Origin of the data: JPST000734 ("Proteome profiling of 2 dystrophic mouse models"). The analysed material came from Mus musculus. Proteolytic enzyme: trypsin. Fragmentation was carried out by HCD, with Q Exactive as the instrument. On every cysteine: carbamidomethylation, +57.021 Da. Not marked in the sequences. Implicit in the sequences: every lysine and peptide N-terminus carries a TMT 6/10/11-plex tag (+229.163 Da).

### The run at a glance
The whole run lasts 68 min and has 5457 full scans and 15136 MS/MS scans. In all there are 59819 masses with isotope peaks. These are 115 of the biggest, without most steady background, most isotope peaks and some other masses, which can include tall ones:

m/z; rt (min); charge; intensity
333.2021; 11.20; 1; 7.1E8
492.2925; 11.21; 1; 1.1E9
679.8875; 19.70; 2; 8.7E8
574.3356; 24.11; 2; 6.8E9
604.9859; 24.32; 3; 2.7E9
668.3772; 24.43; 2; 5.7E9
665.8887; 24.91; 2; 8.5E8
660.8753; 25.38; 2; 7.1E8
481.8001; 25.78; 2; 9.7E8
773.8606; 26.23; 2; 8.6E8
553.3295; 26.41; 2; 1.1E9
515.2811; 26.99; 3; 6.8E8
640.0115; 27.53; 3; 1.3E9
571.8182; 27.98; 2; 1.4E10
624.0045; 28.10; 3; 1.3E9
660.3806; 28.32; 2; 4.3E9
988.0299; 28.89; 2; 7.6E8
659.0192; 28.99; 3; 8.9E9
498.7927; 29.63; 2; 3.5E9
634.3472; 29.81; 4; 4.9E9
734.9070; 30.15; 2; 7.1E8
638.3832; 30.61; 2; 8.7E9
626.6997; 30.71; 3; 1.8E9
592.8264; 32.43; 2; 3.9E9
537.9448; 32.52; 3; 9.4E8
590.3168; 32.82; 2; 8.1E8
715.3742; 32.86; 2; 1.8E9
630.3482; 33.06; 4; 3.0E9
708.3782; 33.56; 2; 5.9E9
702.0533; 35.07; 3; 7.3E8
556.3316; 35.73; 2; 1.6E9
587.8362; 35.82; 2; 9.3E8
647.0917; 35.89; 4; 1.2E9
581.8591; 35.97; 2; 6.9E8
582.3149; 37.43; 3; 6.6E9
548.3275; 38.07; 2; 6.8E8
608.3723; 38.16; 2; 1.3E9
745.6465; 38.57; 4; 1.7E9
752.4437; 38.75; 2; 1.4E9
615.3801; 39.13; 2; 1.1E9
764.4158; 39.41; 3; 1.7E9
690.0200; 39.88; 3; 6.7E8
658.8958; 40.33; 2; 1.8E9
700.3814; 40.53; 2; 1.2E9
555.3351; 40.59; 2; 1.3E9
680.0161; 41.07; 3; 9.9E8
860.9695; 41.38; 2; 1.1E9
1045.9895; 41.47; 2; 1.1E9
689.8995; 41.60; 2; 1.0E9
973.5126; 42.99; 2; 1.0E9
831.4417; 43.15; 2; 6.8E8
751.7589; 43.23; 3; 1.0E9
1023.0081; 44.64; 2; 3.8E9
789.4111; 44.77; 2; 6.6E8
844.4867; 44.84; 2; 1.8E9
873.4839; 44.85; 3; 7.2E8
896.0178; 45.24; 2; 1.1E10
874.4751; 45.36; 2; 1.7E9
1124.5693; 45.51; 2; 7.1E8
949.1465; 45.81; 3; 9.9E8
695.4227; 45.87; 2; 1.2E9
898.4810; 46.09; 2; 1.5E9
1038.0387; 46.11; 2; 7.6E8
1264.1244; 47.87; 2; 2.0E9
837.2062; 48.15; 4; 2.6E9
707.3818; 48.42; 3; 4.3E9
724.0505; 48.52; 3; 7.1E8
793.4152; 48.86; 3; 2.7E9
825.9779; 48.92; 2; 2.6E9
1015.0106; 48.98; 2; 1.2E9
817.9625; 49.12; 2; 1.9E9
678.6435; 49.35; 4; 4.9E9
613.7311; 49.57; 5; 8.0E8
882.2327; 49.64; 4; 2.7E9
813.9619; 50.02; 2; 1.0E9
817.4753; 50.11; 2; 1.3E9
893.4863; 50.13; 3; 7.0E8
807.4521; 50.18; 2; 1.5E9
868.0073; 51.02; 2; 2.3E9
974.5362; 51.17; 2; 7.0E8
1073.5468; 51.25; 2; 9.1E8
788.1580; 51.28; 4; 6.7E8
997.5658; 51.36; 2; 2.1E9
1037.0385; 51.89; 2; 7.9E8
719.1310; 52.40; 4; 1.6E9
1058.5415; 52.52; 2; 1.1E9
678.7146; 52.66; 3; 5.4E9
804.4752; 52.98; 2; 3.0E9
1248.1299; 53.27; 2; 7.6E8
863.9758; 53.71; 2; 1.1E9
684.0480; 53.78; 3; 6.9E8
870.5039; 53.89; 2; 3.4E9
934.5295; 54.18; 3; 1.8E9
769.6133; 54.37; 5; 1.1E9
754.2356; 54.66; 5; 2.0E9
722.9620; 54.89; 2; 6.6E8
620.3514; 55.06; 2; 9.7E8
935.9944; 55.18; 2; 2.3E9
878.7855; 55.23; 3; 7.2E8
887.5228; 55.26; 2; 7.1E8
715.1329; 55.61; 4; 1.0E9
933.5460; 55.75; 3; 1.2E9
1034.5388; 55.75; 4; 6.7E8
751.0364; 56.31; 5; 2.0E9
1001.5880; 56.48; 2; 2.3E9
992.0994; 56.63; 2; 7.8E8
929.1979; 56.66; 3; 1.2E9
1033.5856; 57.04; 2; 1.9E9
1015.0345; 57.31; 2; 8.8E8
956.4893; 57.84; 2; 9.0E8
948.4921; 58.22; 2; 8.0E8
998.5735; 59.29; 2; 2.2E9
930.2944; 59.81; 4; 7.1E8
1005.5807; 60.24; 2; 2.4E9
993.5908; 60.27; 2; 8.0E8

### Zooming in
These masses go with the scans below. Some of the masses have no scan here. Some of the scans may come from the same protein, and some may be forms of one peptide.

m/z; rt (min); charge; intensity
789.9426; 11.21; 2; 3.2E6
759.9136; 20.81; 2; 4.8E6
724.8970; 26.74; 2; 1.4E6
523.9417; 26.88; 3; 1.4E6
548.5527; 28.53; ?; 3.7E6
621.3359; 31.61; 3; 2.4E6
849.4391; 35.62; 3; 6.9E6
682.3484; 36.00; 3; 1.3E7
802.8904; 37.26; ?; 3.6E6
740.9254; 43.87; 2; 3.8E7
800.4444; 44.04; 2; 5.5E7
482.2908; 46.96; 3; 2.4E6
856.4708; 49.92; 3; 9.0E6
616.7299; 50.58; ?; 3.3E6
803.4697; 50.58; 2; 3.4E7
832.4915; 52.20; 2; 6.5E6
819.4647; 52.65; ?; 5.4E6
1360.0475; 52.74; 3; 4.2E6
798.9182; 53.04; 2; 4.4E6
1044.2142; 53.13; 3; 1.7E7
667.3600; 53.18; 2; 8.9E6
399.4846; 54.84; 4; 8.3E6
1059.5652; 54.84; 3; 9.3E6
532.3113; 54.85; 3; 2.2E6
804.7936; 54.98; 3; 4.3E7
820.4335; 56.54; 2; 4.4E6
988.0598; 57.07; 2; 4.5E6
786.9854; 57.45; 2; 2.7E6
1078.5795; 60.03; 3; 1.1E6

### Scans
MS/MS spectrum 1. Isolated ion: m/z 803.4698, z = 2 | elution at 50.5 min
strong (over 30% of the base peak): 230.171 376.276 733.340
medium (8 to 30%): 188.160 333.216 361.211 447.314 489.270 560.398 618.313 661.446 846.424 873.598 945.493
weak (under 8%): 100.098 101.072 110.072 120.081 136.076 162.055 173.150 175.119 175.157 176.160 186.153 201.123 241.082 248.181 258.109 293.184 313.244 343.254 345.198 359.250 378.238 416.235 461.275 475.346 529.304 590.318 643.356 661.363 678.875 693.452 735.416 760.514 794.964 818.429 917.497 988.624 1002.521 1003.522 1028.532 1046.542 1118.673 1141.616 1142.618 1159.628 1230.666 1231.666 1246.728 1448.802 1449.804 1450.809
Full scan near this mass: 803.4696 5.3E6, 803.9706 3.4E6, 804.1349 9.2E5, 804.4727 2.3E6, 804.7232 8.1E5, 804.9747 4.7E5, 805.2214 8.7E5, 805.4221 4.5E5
Best hit: MQEDLVTLAK (0.99)
Interpreted peaks: 101.072 immonium Q, 201.123 internal VT, 230.171 whole tag, 258.109 internal QE, 333.216 a1, 359.250 y1-NH3, 361.211 b1, 376.276 y1, 447.314 y2, 461.275 a2, 489.270 b2, 560.398 y3, 590.318 a3, 618.313 b3, 661.446 y4, 733.340 b4, 760.514 y5, 818.429 a5, 846.424 b5, 873.598 y6, 917.497 a6, 945.493 b6, 988.624 y7, 1028.532 b7-H2O, 1046.542 b7, 1141.616 b8-H2O, 1142.618 b8-H2O M+1, 1159.628 b8, 1230.666 b9, 1231.666 b9 M+1

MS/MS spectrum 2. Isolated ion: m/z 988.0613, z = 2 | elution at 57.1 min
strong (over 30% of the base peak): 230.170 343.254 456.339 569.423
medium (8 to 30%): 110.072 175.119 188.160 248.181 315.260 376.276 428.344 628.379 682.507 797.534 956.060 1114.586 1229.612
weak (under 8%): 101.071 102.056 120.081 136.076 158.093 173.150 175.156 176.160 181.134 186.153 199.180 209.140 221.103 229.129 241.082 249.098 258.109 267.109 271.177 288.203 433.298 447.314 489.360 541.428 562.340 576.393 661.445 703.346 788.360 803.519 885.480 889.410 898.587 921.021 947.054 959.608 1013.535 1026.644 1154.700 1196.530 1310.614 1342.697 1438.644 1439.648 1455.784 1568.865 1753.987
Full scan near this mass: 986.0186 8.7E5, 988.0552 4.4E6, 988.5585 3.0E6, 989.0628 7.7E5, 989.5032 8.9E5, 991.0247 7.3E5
Best hit: LLLLDTQQESGM(+15.99)LLR (0.99)
Interpreted peaks: 101.071 immonium Q, 102.056 immonium E, 158.093 y1-NH3, 175.119 y1, 230.170 whole tag, 271.177 y2-NH3, 288.203 y2, 315.260 a1, 343.254 b1, 428.344 a2, 456.339 b2, 541.428 a3, 569.423 b3, 628.379 y6-CH4SO, 682.507 b4, 797.534 b5, 885.480 y8-CH4SO, 898.587 b6, 956.060 prec-CH4SO 2+, 1013.535 y9-CH4SO, 1026.644 b7, 1114.586 y10-CH4SO, 1154.700 b8, 1229.612 y11-CH4SO, 1342.697 y12-CH4SO, 1455.784 y13-CH4SO, 1568.865 y14-CH4SO

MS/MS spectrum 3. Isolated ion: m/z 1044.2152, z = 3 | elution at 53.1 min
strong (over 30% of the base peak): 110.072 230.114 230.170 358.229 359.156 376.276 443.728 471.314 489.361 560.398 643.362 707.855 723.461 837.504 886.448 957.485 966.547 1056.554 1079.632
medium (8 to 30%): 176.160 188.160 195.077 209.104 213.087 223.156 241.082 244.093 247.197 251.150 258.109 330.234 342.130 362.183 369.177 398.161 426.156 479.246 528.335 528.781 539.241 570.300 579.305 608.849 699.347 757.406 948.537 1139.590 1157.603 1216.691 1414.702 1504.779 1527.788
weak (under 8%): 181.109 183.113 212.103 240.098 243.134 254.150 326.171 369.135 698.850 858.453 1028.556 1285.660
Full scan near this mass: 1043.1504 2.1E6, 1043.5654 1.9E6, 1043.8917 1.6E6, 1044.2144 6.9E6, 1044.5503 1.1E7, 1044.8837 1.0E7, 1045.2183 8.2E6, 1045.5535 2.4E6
Best hit: QLGDNEAVTQEIVGCAHLENYALK (0.99)
Interpreted peaks: 110.072 immonium H, 181.109 internal AH-CO, 209.104 internal AH, 212.103 internal TQ-H2O, 223.156 internal HL-CO, 230.114 internal TQ, 230.170 whole tag, 240.098 internal QE-H2O, 243.134 internal EI, 244.093 internal NE, 251.150 internal HL, 258.109 internal QE, 330.234 a1, 358.229 b1, 359.156 internal TQE, 369.135 internal CAH, 376.276 y1, 426.156 internal GCAH, 471.314 b2, 489.361 y2, 528.335 b3, 560.398 y3, 608.849 y8 2+, 643.362 b4, 723.461 y4, 757.406 b5, 837.504 y5, 858.453 a6, 886.448 b6, 948.537 y6-H2O, 957.485 b7, 966.547 y6, 1028.556 a8, 1056.554 b8, 1079.632 y7, 1139.590 b9-H2O, 1157.603 b9, 1216.691 y8, 1285.660 b10, 1414.702 b11, 1504.779 y11, 1527.788 b12

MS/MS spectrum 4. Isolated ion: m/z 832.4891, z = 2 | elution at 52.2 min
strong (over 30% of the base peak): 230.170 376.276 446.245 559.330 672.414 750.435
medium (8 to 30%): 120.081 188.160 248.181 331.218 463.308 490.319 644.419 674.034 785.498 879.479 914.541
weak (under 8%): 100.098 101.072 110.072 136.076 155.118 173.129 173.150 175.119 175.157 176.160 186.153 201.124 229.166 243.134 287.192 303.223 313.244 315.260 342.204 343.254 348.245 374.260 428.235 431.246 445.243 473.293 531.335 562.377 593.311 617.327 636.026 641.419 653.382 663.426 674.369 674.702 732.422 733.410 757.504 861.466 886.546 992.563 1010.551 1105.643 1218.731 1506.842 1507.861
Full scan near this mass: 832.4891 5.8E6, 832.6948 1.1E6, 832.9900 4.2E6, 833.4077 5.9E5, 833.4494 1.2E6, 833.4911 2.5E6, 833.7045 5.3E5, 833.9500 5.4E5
Best hit: TDLLLEPYNK (0.99)
Interpreted peaks: 136.076 immonium Y, 230.170 whole tag, 243.134 internal LE, 303.223 a1, 331.218 b1, 342.204 internal DLL, 376.276 y1, 428.235 b2-H2O, 446.245 b2, 473.293 y2-NH3, 490.319 y2, 531.335 a3, 559.330 b3, 644.419 a4, 653.382 y3, 672.414 b4, 732.422 y4-H2O, 733.410 y4-NH3, 750.435 y4, 757.504 a5, 785.498 b5, 861.466 y5-H2O, 879.479 y5, 886.546 a6, 914.541 b6, 992.563 y6, 1105.643 y7, 1218.731 y8

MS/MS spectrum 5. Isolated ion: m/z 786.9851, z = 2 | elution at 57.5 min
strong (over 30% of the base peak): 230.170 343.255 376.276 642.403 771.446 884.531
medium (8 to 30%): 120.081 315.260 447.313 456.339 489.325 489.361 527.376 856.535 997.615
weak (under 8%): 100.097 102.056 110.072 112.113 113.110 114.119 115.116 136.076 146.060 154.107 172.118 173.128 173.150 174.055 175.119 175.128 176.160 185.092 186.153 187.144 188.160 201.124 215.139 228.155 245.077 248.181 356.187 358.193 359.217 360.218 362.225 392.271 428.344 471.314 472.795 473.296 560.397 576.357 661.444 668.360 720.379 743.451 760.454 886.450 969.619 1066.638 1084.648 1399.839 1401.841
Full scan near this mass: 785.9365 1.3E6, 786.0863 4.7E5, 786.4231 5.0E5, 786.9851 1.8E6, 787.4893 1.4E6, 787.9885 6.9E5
Best hit: LLADELISP(+15.99)K (0.90)
Interpreted peaks: 102.056 immonium E, 173.128 internal IS-CO, 201.124 internal IS, 230.170 whole tag, 245.077 internal DE, 315.260 a1, 343.255 b1, 376.276 y1, 428.344 a2, 456.339 b2, 471.314 y2-H2O, 489.325 y2, 527.376 b3, 576.357 y3, 642.403 b4, 743.451 a5, 771.446 b5, 856.535 a6, 884.531 b6, 969.619 a7, 997.615 b7, 1066.638 b8-H2O, 1084.648 b8

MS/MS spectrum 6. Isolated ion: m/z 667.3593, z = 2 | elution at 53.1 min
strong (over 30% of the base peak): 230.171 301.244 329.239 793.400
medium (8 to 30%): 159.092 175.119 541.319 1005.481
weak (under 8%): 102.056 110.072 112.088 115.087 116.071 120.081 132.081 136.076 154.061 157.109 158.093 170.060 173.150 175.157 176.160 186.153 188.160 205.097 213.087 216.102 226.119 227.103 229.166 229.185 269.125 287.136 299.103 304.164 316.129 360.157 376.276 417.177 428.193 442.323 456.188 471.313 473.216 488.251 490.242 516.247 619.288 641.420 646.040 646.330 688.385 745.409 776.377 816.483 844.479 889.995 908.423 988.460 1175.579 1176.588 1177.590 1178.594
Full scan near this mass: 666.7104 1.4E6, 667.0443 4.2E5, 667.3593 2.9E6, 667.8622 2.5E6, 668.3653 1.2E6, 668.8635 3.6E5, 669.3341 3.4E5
Best hit: VPDFGVWER (0.99)
Interpreted peaks: 102.056 immonium E, 112.088 immonium R-NH3, 120.081 immonium F, 157.109 y1-H2O, 158.093 y1-NH3, 159.092 immonium W, 175.119 y1, 205.097 internal FG, 213.087 internal PD, 230.171 whole tag, 287.136 y2-NH3, 301.244 a1, 304.164 y2, 316.129 internal WE, 329.239 b1, 360.157 internal PDF, 417.177 internal PDFG, 473.216 y3-NH3, 490.242 y3, 516.247 internal PDFGV, 541.319 b3, 646.330 y5, 688.385 b4, 745.409 b5, 776.377 y6-NH3, 793.400 y6, 816.483 a6, 844.479 b6, 908.423 y7, 988.460 y8-NH3, 1005.481 y8

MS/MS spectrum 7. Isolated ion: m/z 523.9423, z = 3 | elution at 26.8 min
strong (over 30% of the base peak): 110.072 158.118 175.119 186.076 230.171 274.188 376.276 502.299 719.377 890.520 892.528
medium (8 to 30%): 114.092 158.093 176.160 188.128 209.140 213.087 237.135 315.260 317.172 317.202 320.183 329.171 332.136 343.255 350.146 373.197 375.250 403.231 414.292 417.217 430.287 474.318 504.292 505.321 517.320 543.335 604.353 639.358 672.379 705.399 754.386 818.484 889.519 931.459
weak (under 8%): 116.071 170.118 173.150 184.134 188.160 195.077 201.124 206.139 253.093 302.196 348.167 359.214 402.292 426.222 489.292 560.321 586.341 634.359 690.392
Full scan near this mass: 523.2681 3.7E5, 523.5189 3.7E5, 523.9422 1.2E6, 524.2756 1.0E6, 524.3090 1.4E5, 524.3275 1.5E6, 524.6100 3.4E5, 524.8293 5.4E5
Best hit: SLSSDPDHVEVR (0.99)
Interpreted peaks: 110.072 immonium H, 158.093 y1-NH3, 175.119 y1, 230.171 whole tag, 274.188 y2, 317.202 b1, 320.183 y5 2+, 350.146 internal PDH, 402.292 a2, 403.231 y3, 417.217 y7-H2O 2+, 426.222 y7 2+, 430.287 b2, 502.299 y4, 517.320 b3, 586.341 b4-H2O, 604.353 b4, 639.358 y5, 719.377 b5, 754.386 y6, 931.459 b7

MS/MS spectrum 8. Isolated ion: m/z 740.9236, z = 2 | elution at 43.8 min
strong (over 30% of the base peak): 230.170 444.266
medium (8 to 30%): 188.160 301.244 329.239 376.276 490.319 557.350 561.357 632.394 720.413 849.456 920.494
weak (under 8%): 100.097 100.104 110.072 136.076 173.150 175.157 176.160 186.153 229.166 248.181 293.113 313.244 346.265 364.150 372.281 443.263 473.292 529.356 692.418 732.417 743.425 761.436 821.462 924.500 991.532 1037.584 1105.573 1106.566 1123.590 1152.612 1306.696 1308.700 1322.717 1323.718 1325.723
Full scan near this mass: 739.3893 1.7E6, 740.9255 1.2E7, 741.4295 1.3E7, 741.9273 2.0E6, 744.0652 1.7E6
Best hit: VDLYEAANK (0.99)
Interpreted peaks: 136.076 immonium Y, 230.170 whole tag, 293.113 internal YE, 301.244 a1, 329.239 b1, 364.150 internal YEA, 376.276 y1, 444.266 b2, 473.292 y2-NH3, 490.319 y2, 529.356 a3, 557.350 b3, 561.357 y3, 632.394 y4, 692.418 a4, 720.413 b4, 732.417 prec-NH3 2+, 743.425 y5-H2O, 761.436 y5, 821.462 a5, 849.456 b5, 920.494 b6, 924.500 y6, 991.532 b7, 1037.584 y7, 1105.573 b8, 1152.612 y8

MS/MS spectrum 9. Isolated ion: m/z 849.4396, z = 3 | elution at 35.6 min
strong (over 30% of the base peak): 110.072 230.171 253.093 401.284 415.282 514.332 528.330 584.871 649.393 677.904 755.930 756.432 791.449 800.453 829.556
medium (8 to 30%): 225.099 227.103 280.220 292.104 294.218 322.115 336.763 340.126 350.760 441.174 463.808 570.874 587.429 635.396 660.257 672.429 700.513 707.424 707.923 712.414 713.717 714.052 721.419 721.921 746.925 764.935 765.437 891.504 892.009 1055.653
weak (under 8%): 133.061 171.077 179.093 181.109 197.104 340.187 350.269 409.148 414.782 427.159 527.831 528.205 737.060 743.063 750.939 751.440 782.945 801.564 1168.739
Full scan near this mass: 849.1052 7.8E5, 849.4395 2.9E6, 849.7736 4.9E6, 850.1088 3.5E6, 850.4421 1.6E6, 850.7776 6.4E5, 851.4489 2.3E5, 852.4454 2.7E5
Best hit: KIEPELEGSSAVTSHDSSTN (0.99)
Interpreted peaks: 110.072 immonium H, 133.061 y1, 197.104 internal SH-CO, 225.099 internal SH, 227.103 internal EP, 230.171 whole tag, 253.093 internal HD, 294.218 b1 2+, 322.115 internal SHD-H2O, 340.126 internal SHD, 340.187 internal IEP, 350.760 b2 2+, 415.282 b3 2+, 427.159 internal SHDS, 441.174 internal TSHD, 463.808 b4 2+, 528.330 b5 2+, 584.871 b6 2+, 587.429 b1, 649.393 b7 2+, 660.257 y6, 677.904 b8 2+, 700.513 b2, 712.414 b9-H2O 2+, 721.419 b9 2+, 721.921 b9 2+ M+1, 755.930 b10-H2O 2+, 756.432 b10-H2O 2+ M+1, 764.935 b10 2+, 765.437 b10 2+ M+1, 791.449 b11-H2O 2+, 800.453 b11 2+, 801.564 a3, 829.556 b3, 891.504 b13-H2O 2+, 892.009 b13-H2O 2+ M+1, 1055.653 b5, 1168.739 b6

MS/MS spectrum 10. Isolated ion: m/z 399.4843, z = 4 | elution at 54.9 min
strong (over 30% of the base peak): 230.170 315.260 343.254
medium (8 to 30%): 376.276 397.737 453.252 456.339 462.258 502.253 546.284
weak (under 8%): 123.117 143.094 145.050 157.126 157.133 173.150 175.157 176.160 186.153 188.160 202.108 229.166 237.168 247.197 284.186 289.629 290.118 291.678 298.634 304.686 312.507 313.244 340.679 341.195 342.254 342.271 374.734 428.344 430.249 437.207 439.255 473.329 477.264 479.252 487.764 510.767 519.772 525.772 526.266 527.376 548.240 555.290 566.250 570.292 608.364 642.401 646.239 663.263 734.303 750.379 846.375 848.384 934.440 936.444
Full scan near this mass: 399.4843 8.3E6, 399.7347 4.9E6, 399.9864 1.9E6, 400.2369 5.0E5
Against scan 5, the neutral mass is about 21.95 Da heavier. The peaks in common include that scan's b1, b2, b3, b4 and y1.
Best hit: LLADELISPK with a calcium ion in place of two protons (+37.947 Da); the site is not settled (0.90)
Interpreted peaks: 230.170 whole tag, 237.168 y2 2+, 315.260 a1, 343.254 b1, 376.276 y1, 428.344 a2, 456.339 b2, 473.329 y2, 477.264 y6 2+, 525.772 y7-H2O 2+, 526.266 y7-NH3 2+, 527.376 b3, 570.292 y8 2+, 642.401 b4

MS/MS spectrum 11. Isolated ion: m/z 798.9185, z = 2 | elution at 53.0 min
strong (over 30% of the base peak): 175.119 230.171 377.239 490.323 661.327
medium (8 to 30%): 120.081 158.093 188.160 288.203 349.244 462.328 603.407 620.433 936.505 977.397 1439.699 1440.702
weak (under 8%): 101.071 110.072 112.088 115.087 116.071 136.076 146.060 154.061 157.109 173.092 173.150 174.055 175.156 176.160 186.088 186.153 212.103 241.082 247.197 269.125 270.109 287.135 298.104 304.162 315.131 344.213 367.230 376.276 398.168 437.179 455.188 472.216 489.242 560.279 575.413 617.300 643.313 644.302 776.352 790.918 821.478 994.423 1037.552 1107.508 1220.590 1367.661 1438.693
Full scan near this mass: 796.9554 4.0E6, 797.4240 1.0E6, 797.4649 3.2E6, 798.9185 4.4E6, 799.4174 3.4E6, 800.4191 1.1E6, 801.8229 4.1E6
Best hit: FLIW(+31.99)DTAGQER (0.90)
Interpreted peaks: 101.071 immonium Q, 112.088 immonium R-NH3, 120.081 immonium F, 157.109 y1-H2O, 158.093 y1-NH3, 173.092 internal TA, 175.119 y1, 186.088 internal GQ, 230.171 whole tag, 287.135 y2-NH3, 304.162 y2, 315.131 internal GQE, 349.244 a1, 377.239 b1, 462.328 a2, 472.216 y4-NH3, 489.242 y4, 490.323 b2, 560.279 y5, 575.413 a3, 603.407 b3, 643.313 y6-H2O, 644.302 y6-NH3, 661.327 y6, 776.352 y7, 821.478 b4, 936.505 b5, 977.397 y8-NH3, 994.423 y8, 1037.552 b6, 1107.508 y9, 1220.590 y10

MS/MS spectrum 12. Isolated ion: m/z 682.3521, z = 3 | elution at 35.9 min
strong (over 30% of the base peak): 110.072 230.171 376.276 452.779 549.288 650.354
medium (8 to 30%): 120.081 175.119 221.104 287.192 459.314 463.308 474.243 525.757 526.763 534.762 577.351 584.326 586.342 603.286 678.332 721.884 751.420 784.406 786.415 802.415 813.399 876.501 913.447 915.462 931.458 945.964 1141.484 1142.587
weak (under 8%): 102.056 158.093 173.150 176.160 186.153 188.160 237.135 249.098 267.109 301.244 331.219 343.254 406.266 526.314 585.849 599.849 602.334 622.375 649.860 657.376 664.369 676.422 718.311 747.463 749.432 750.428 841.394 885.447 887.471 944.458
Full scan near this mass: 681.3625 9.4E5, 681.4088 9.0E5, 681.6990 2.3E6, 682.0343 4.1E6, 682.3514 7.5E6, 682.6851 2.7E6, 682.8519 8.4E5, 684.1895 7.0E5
Best hit: TKTDFFEDENGQR (0.99)
Interpreted peaks: 102.056 immonium E, 120.081 immonium F, 158.093 y1-NH3, 175.119 y1, 230.171 whole tag, 331.219 b1, 452.779 b4 2+, 474.243 y4, 526.314 b5 2+, 599.849 b6 2+, 603.286 y5, 664.369 b7 2+, 718.311 y6, 721.884 b8 2+, 1141.484 y9

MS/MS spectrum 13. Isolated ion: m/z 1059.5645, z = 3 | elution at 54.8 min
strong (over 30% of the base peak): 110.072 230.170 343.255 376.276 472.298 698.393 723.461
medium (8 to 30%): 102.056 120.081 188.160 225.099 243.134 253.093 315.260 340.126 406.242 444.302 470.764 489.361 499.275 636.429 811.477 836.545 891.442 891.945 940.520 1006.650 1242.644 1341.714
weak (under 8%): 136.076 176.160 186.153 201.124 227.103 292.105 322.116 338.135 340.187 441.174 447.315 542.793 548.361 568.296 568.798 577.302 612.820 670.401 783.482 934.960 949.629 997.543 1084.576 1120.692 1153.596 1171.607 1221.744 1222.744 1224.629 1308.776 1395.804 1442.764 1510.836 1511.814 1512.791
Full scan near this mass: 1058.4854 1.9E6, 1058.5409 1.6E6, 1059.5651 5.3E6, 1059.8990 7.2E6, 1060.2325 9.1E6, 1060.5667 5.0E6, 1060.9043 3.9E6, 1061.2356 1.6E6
Best hit: IEPELEGSSAVTSHDSSTNGLISFIK (0.99)
Interpreted peaks: 102.056 immonium E, 110.072 immonium H, 120.081 immonium F, 201.124 internal VT, 225.099 internal SH, 227.103 internal EP, 230.170 whole tag, 243.134 internal EL, 253.093 internal HD, 315.260 a1, 322.116 internal SHD-H2O, 340.126 internal SHD, 340.187 internal PEL, 343.255 b1, 376.276 y1, 441.174 internal TSHD, 444.302 a2, 472.298 b2, 489.361 y2, 636.429 y3, 670.401 a4, 698.393 b4, 723.461 y4, 783.482 a5, 811.477 b5, 836.545 y5, 891.442 b15 2+, 891.945 b15 2+ M+1, 934.960 b16 2+, 940.520 b6, 949.629 y6, 997.543 b7, 1006.650 y7, 1084.576 b8, 1120.692 y8, 1153.596 b9-H2O, 1171.607 b9, 1221.744 y9, 1222.744 y9 M+1, 1224.629 b10-H2O, 1242.644 b10, 1308.776 y10, 1341.714 b11, 1395.804 y11, 1442.764 b12, 1510.836 y12

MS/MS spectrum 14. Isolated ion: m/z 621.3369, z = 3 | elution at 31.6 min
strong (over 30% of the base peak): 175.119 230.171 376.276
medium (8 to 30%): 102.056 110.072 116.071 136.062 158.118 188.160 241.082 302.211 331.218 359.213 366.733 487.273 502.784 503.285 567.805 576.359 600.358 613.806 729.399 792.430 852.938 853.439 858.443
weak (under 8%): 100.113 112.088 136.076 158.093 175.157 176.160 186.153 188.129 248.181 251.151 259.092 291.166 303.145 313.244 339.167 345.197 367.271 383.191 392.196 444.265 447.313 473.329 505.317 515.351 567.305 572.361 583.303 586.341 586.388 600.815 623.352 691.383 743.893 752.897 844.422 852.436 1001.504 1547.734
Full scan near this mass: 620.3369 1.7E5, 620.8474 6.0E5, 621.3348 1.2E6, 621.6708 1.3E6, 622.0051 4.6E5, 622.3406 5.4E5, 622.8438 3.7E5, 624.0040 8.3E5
Best hit: EQLEEE(+14.02)EEAKR (0.75) or EQLEEEE(+14.02)EAKR (0.10)
The fragments leave the site open.
Interpreted peaks for the first candidate: 102.056 immonium E, 112.088 immonium R-NH3, 158.093 y1-NH3, 175.119 y1, 230.171 whole tag, 302.211 y3 2+, 331.218 a1, 359.213 b1, 366.733 y4 2+, 487.273 b2, 502.784 y6 2+, 503.285 y6 2+ M+1, 515.351 y2-NH3, 567.305 y7 2+, 567.805 y7 2+ M+1, 572.361 a3, 586.388 y3-NH3, 600.358 b3, 729.399 b4, 858.443 b5, 1001.504 b6

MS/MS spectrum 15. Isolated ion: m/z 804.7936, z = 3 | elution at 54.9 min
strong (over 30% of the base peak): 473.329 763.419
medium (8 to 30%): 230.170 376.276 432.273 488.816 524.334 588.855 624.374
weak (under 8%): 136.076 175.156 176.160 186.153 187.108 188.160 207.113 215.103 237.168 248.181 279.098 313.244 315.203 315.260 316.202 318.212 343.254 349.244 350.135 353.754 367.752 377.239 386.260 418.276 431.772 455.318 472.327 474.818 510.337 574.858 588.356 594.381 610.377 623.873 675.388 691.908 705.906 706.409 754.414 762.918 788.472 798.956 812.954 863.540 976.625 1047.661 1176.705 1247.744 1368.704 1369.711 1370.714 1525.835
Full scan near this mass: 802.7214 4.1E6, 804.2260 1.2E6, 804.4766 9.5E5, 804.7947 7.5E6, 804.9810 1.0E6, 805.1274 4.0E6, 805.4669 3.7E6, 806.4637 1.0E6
Best hit: FKEIAEAYDVLSDPK (0.99)
Interpreted peaks: 136.076 immonium Y, 187.108 internal DV-CO, 215.103 internal DV, 230.170 whole tag, 237.168 y2 2+, 279.098 internal YD, 349.244 a1, 350.135 internal AYD, 367.752 b2 2+, 376.276 y1, 377.239 b1, 432.273 b3 2+, 455.318 y2-H2O, 473.329 y2, 488.816 b4 2+, 524.334 b5 2+, 588.356 y3, 588.855 b6 2+, 624.374 b7 2+, 675.388 y4, 705.906 b8 2+, 706.409 b8 2+ M+1, 754.414 b9-H2O 2+, 763.419 b9 2+, 788.472 y5, 812.954 b10 2+, 863.540 b3, 976.625 b4, 1047.661 b5, 1176.705 b6, 1247.744 b7, 1525.835 b9

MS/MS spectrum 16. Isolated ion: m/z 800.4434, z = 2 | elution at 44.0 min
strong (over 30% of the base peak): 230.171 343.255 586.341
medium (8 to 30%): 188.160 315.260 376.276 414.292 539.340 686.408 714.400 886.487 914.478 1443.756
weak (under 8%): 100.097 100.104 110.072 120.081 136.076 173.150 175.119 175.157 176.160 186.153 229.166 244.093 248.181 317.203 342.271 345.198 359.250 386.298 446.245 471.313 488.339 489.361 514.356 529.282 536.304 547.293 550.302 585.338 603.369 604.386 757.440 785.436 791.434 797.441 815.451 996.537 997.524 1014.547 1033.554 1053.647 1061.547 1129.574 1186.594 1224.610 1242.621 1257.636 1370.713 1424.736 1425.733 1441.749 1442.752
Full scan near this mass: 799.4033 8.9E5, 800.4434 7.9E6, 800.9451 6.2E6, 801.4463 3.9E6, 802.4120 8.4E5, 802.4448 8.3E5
Best hit: LAGDQAEFYK (0.99)
Interpreted peaks: 120.081 immonium F, 136.076 immonium Y, 230.171 whole tag, 244.093 internal DQ, 315.260 a1, 343.255 b1, 359.250 y1-NH3, 376.276 y1, 386.298 a2, 414.292 b2, 471.313 b3, 539.340 y2, 586.341 b4, 686.408 y3, 714.400 b5, 757.440 a6, 785.436 b6, 791.434 prec-H2O 2+, 797.441 y4-H2O, 815.451 y4, 886.487 y5, 914.478 b7, 996.537 y6-H2O, 997.524 y6-NH3, 1014.547 y6, 1033.554 a8, 1061.547 b8, 1129.574 y7, 1186.594 y8, 1224.610 b9, 1257.636 y9

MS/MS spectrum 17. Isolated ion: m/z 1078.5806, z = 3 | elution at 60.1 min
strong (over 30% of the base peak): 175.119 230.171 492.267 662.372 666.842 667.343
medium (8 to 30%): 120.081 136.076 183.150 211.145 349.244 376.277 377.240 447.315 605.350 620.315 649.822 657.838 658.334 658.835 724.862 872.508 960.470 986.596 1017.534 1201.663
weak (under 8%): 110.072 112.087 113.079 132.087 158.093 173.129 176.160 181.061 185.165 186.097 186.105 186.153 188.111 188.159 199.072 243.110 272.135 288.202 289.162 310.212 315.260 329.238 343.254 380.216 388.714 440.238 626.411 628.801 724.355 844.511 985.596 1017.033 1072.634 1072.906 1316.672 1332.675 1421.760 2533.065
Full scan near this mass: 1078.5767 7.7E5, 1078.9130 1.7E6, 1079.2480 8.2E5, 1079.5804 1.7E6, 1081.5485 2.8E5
Best hit: FDLGPLLSEPLVLYN(+0.98)QNLSNRPSFNR (0.90)
Interpreted peaks: 112.087 immonium R-NH3, 120.081 immonium F, 136.076 immonium Y, 158.093 y1-NH3, 175.119 y1, 183.150 internal PL-CO, 211.145 internal PL, 230.171 whole tag, 243.110 internal QN, 272.135 y2-NH3, 289.162 y2, 310.212 internal PLV, 349.244 a1, 377.240 b1, 388.714 y6 2+, 492.267 b2, 605.350 b3, 620.315 y5, 657.838 y11-H2O 2+, 658.334 y11-NH3 2+, 658.835 y11-NH3 2+ M+1, 662.372 b4, 666.842 y11 2+, 667.343 y11 2+ M+1, 724.355 y12 2+, 844.511 a6, 872.508 b6, 960.470 y8-NH3, 985.596 b7, 1017.033 y17 2+, 1072.634 b8, 1072.906 prec-NH3 3+, 1201.663 b9, 1332.675 y11

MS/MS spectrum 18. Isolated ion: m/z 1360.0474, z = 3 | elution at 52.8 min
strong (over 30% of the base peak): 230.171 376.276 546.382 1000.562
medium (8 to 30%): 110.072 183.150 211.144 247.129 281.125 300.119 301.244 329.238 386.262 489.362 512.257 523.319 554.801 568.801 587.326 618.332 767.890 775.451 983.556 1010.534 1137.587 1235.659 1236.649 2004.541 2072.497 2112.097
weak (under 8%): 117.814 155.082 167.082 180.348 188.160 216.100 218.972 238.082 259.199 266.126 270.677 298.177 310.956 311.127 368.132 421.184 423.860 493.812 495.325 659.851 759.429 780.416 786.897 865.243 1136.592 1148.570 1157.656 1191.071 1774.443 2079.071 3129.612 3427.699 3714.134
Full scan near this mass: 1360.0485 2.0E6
Best hit: VGHQEGEGLVTECLPSNGTSVLPLSQGVPQNDGLK selected as M+3 (0.65) or VGHQEGEGLVTECLPSN(+0.98)GTSVLPLSQGVPQNDGLK selected as M+2 (0.20)
The extra dalton could be deamidation or an isotope peak.
Interpreted peaks for the first candidate: 110.072 immonium H, 183.150 internal LP-CO, 211.144 internal LP, 216.100 internal SQ, 230.171 whole tag, 266.126 internal HQ, 298.177 internal LPS, 301.244 a1, 329.238 b1, 376.276 y1, 386.262 b2, 489.362 y2, 495.325 a3, 512.257 b8 2+, 523.319 b3, 546.382 y3, 568.801 b9 2+, 618.332 b10 2+, 659.851 b11-H2O 2+, 775.451 y5, 780.416 b5, 1000.562 y7, 1136.592 b9, 1137.587 b9 M+1, 1235.659 b10

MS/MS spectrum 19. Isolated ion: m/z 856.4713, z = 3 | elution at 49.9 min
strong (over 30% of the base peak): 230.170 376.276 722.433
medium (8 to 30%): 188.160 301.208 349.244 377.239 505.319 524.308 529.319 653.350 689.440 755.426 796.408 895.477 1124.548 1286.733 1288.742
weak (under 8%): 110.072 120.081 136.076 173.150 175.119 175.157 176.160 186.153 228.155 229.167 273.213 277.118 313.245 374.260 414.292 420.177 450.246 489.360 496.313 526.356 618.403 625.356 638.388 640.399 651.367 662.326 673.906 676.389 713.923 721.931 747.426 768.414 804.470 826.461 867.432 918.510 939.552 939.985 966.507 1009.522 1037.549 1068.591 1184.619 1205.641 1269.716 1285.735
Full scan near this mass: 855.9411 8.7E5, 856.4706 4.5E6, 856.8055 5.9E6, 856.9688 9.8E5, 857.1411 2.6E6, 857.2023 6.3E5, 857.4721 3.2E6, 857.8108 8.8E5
Best hit: FFEE(+14.02)VNDPAKNDALEK (0.90)
Interpreted peaks: 120.081 immonium F, 230.170 whole tag, 277.118 internal FE, 349.244 a1, 376.276 y1, 377.239 b1, 420.177 internal FEE(+14.02), 496.313 a2, 505.319 y2, 524.308 b2, 526.356 internal PAK, 618.403 y3, 625.356 a3, 638.388 y7 2+, 640.399 internal PAKN, 653.350 b3, 673.906 y8 2+, 689.440 y4, 713.923 y9-NH3 2+, 722.433 y9 2+, 755.426 internal PAKND, 768.414 a4, 796.408 b4, 804.470 y5, 826.461 internal PAKNDA, 895.477 b5, 918.510 y6, 939.985 b12 2+, 966.507 b13-H2O 2+, 1009.522 b6, 1124.548 b7

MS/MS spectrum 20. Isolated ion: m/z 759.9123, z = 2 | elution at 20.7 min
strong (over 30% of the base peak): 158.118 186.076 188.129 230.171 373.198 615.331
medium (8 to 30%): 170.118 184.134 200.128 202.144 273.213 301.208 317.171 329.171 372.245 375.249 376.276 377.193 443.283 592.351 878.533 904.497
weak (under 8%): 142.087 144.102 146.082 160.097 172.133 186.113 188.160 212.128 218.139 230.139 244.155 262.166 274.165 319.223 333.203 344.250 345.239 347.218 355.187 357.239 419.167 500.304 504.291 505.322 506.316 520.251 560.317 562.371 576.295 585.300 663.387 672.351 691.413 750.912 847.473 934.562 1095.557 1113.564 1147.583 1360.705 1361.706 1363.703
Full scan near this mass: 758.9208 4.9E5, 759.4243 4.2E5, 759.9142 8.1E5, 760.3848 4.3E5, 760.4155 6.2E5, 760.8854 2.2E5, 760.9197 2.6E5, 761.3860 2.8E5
Best hit: AAAGDGPSASEK (0.99)
Interpreted peaks: 230.171 whole tag, 273.213 a1, 301.208 b1, 344.250 a2, 372.245 b2, 376.276 y1, 443.283 b3, 500.304 b4, 505.322 y2, 592.351 y3, 615.331 b5, 663.387 y4, 672.351 b6, 750.912 prec-H2O 2+, 847.473 y6, 904.497 y7, 1147.583 y10

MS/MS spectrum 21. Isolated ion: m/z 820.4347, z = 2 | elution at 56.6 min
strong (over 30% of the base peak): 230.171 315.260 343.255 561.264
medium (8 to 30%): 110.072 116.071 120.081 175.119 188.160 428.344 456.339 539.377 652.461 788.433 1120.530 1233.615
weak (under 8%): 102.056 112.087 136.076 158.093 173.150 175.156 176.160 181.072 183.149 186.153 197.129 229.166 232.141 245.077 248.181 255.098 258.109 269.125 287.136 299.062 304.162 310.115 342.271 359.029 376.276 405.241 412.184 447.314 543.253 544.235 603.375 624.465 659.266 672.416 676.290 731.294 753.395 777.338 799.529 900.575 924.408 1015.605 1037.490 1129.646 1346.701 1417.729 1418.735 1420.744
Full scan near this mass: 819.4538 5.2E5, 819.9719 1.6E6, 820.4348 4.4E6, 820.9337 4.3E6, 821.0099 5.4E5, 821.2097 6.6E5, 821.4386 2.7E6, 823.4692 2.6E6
Best hit: IIM(+15.99)LFTDGGE(+14.02)ER (0.85)
Interpreted peaks: 102.056 immonium E, 112.087 immonium R-NH3, 120.081 immonium F, 158.093 y1-NH3, 175.119 y1, 230.171 whole tag, 258.109 internal GGE(+14.02), 287.136 y2-NH3, 304.162 y2, 315.260 a1, 343.255 b1, 428.344 a2, 456.339 b2, 539.377 b3-CH4SO, 543.253 y5-H2O, 544.235 y5-NH3, 561.264 y5, 603.375 b3, 652.461 b4-CH4SO, 659.266 y6-NH3, 676.290 y6, 777.338 y7, 788.433 prec-CH4SO 2+, 799.529 b5-CH4SO, 900.575 b6-CH4SO, 924.408 y8, 1015.605 b7-CH4SO, 1037.490 y9, 1120.530 y10-CH4SO, 1129.646 b9-CH4SO, 1233.615 y11-CH4SO

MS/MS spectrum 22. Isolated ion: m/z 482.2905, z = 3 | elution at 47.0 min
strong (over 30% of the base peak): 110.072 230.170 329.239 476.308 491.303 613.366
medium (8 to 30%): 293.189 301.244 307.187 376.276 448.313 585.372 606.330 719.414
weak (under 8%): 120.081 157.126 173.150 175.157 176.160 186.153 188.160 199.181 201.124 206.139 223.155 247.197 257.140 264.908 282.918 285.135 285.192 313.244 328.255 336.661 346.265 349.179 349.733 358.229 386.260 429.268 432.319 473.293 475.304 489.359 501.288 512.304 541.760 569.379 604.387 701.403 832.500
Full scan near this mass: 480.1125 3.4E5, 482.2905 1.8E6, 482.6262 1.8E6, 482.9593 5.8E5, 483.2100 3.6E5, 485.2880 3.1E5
Best hit: VFHILDKD (0.99)
Interpreted peaks: 110.072 immonium H, 120.081 immonium F, 230.170 whole tag, 257.140 internal FH-CO, 285.135 internal FH, 301.244 a1, 307.187 b3 2+, 329.239 b1, 448.313 a2, 473.293 y2-H2O, 476.308 b2, 491.303 y2, 585.372 a3, 606.330 y3, 613.366 b3, 701.403 y4-H2O, 719.414 y4, 832.500 y5

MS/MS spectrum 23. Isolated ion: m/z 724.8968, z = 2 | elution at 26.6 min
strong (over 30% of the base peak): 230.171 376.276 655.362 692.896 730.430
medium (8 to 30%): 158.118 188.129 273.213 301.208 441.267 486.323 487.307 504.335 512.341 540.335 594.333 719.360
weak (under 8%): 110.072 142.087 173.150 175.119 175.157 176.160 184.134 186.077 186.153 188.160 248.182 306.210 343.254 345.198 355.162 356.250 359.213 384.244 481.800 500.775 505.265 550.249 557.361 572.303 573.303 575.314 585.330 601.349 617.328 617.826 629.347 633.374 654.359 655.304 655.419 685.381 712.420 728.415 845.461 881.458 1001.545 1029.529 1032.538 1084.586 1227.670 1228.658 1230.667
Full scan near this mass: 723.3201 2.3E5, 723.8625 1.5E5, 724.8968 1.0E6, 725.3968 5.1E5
Best hit: AM(+15.99)GVDPQ(+0.98)QK (0.99)
Interpreted peaks: 230.171 whole tag, 273.213 a1, 301.208 b1, 355.162 internal PQ(+0.98)Q, 376.276 y1, 384.244 b2-CH4SO, 441.267 b3-CH4SO, 486.323 y2-H2O, 487.307 y2-NH3, 504.335 y2, 505.265 b3, 540.335 b4-CH4SO, 633.374 y3, 655.362 b5-CH4SO, 692.896 prec-CH4SO 2+, 712.420 y4-H2O, 719.360 b5, 730.430 y4, 845.461 y5, 881.458 b7-CH4SO, 1001.545 y7, 1084.586 y8-CH4SO

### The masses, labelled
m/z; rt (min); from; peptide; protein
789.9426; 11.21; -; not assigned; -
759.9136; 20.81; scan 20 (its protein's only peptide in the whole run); AAAGDGPSASEK; Mylk2 (rests on one peptide)
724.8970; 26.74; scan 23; AM(+15.99)GVDPQ(+0.98)QK; Myoz1
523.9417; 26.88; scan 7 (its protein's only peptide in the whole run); SLSSDPDHVEVR; Zfyve26 (rests on one peptide)
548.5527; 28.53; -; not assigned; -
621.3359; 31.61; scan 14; EQLEEE(+14.02)EEAKR (site uncertain); Myh9
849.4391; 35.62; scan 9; KIEPELEGSSAVTSHDSSTN; Gpi
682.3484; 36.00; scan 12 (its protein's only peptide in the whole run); TKTDFFEDENGQR; Acsl3 (rests on one peptide)
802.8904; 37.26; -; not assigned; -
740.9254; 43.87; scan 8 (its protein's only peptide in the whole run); VDLYEAANK; Ptges2 (rests on one peptide)
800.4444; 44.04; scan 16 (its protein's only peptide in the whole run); LAGDQAEFYK; Oxa1l (rests on one peptide)
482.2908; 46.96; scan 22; VFHILDKD; Pvalb
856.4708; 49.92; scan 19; FFEE(+14.02)VNDPAKNDALEK; Acadvl
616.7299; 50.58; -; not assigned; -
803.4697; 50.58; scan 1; MQEDLVTLAK; Cacna2d1
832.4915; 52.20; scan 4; TDLLLEPYNK; Myh9
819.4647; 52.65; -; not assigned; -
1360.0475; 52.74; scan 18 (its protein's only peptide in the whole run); VGHQEGEGLVTECLPSNGTSVLPLSQGVPQNDGLK selected as M+3 (uncertain); Xirp1 (rests on one peptide)
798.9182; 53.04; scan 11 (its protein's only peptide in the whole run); FLIW(+31.99)DTAGQER; Rab31 (or a close relative) (rests on one peptide)
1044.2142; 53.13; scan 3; QLGDNEAVTQEIVGCAHLENYALK; Vta1
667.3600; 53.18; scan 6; VPDFGVWER; Phkb
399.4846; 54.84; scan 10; LLADELISPK + a calcium ion in place of two protons (+37.947 Da) (site open); Phkb
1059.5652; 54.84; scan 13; IEPELEGSSAVTSHDSSTNGLISFIK; Gpi
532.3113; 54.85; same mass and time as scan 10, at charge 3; LLADELISPK and a calcium ion in place of two protons (+37.947 Da), position not fixed by the fragments; Phkb
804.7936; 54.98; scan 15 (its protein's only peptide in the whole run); FKEIAEAYDVLSDPK; Dnajb5 (rests on one peptide)
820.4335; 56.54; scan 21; IIM(+15.99)LFTDGGE(+14.02)ER; Cacna2d1
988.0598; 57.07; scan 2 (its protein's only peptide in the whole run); LLLLDTQQESGM(+15.99)LLR; Tsr1 (rests on one peptide)
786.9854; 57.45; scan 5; LLADELISP(+15.99)K; Phkb
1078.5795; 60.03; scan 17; FDLGPLLSEPLVLYN(+0.98)QNLSNRPSFNR; Myoz1

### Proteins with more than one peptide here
- Scans 1 and 21: 2 peptides of Voltage-dependent calcium channel subunit alpha-2/delta-1 (Cacna2d1, O08532). These scans cover residues 40-49 and 357-368 of its 1103 residues.
- Scans 4 and 14: 2 peptides of Myosin-9 (Myh9, Q8VDD5). These scans cover residues 290-299 and 1343-1353 of its 1960 residues.
- Scans 5, 6 and 10: 2 peptides of Phosphorylase b kinase regulatory subunit beta (Phkb, Q7TSH2). These scans cover residues 207-215 and 445-454 of its 1085 residues.
- Scans 9 and 13: 2 peptides of Glucose-6-phosphate isomerase (Gpi, P06745). These scans cover residues 524-550 of its 558 residues.
- Scans 17 and 23: 2 peptides of Myozenin-1 (Myoz1, Q9JK37). These scans cover residues 188-196 and 242-267 of its 296 residues.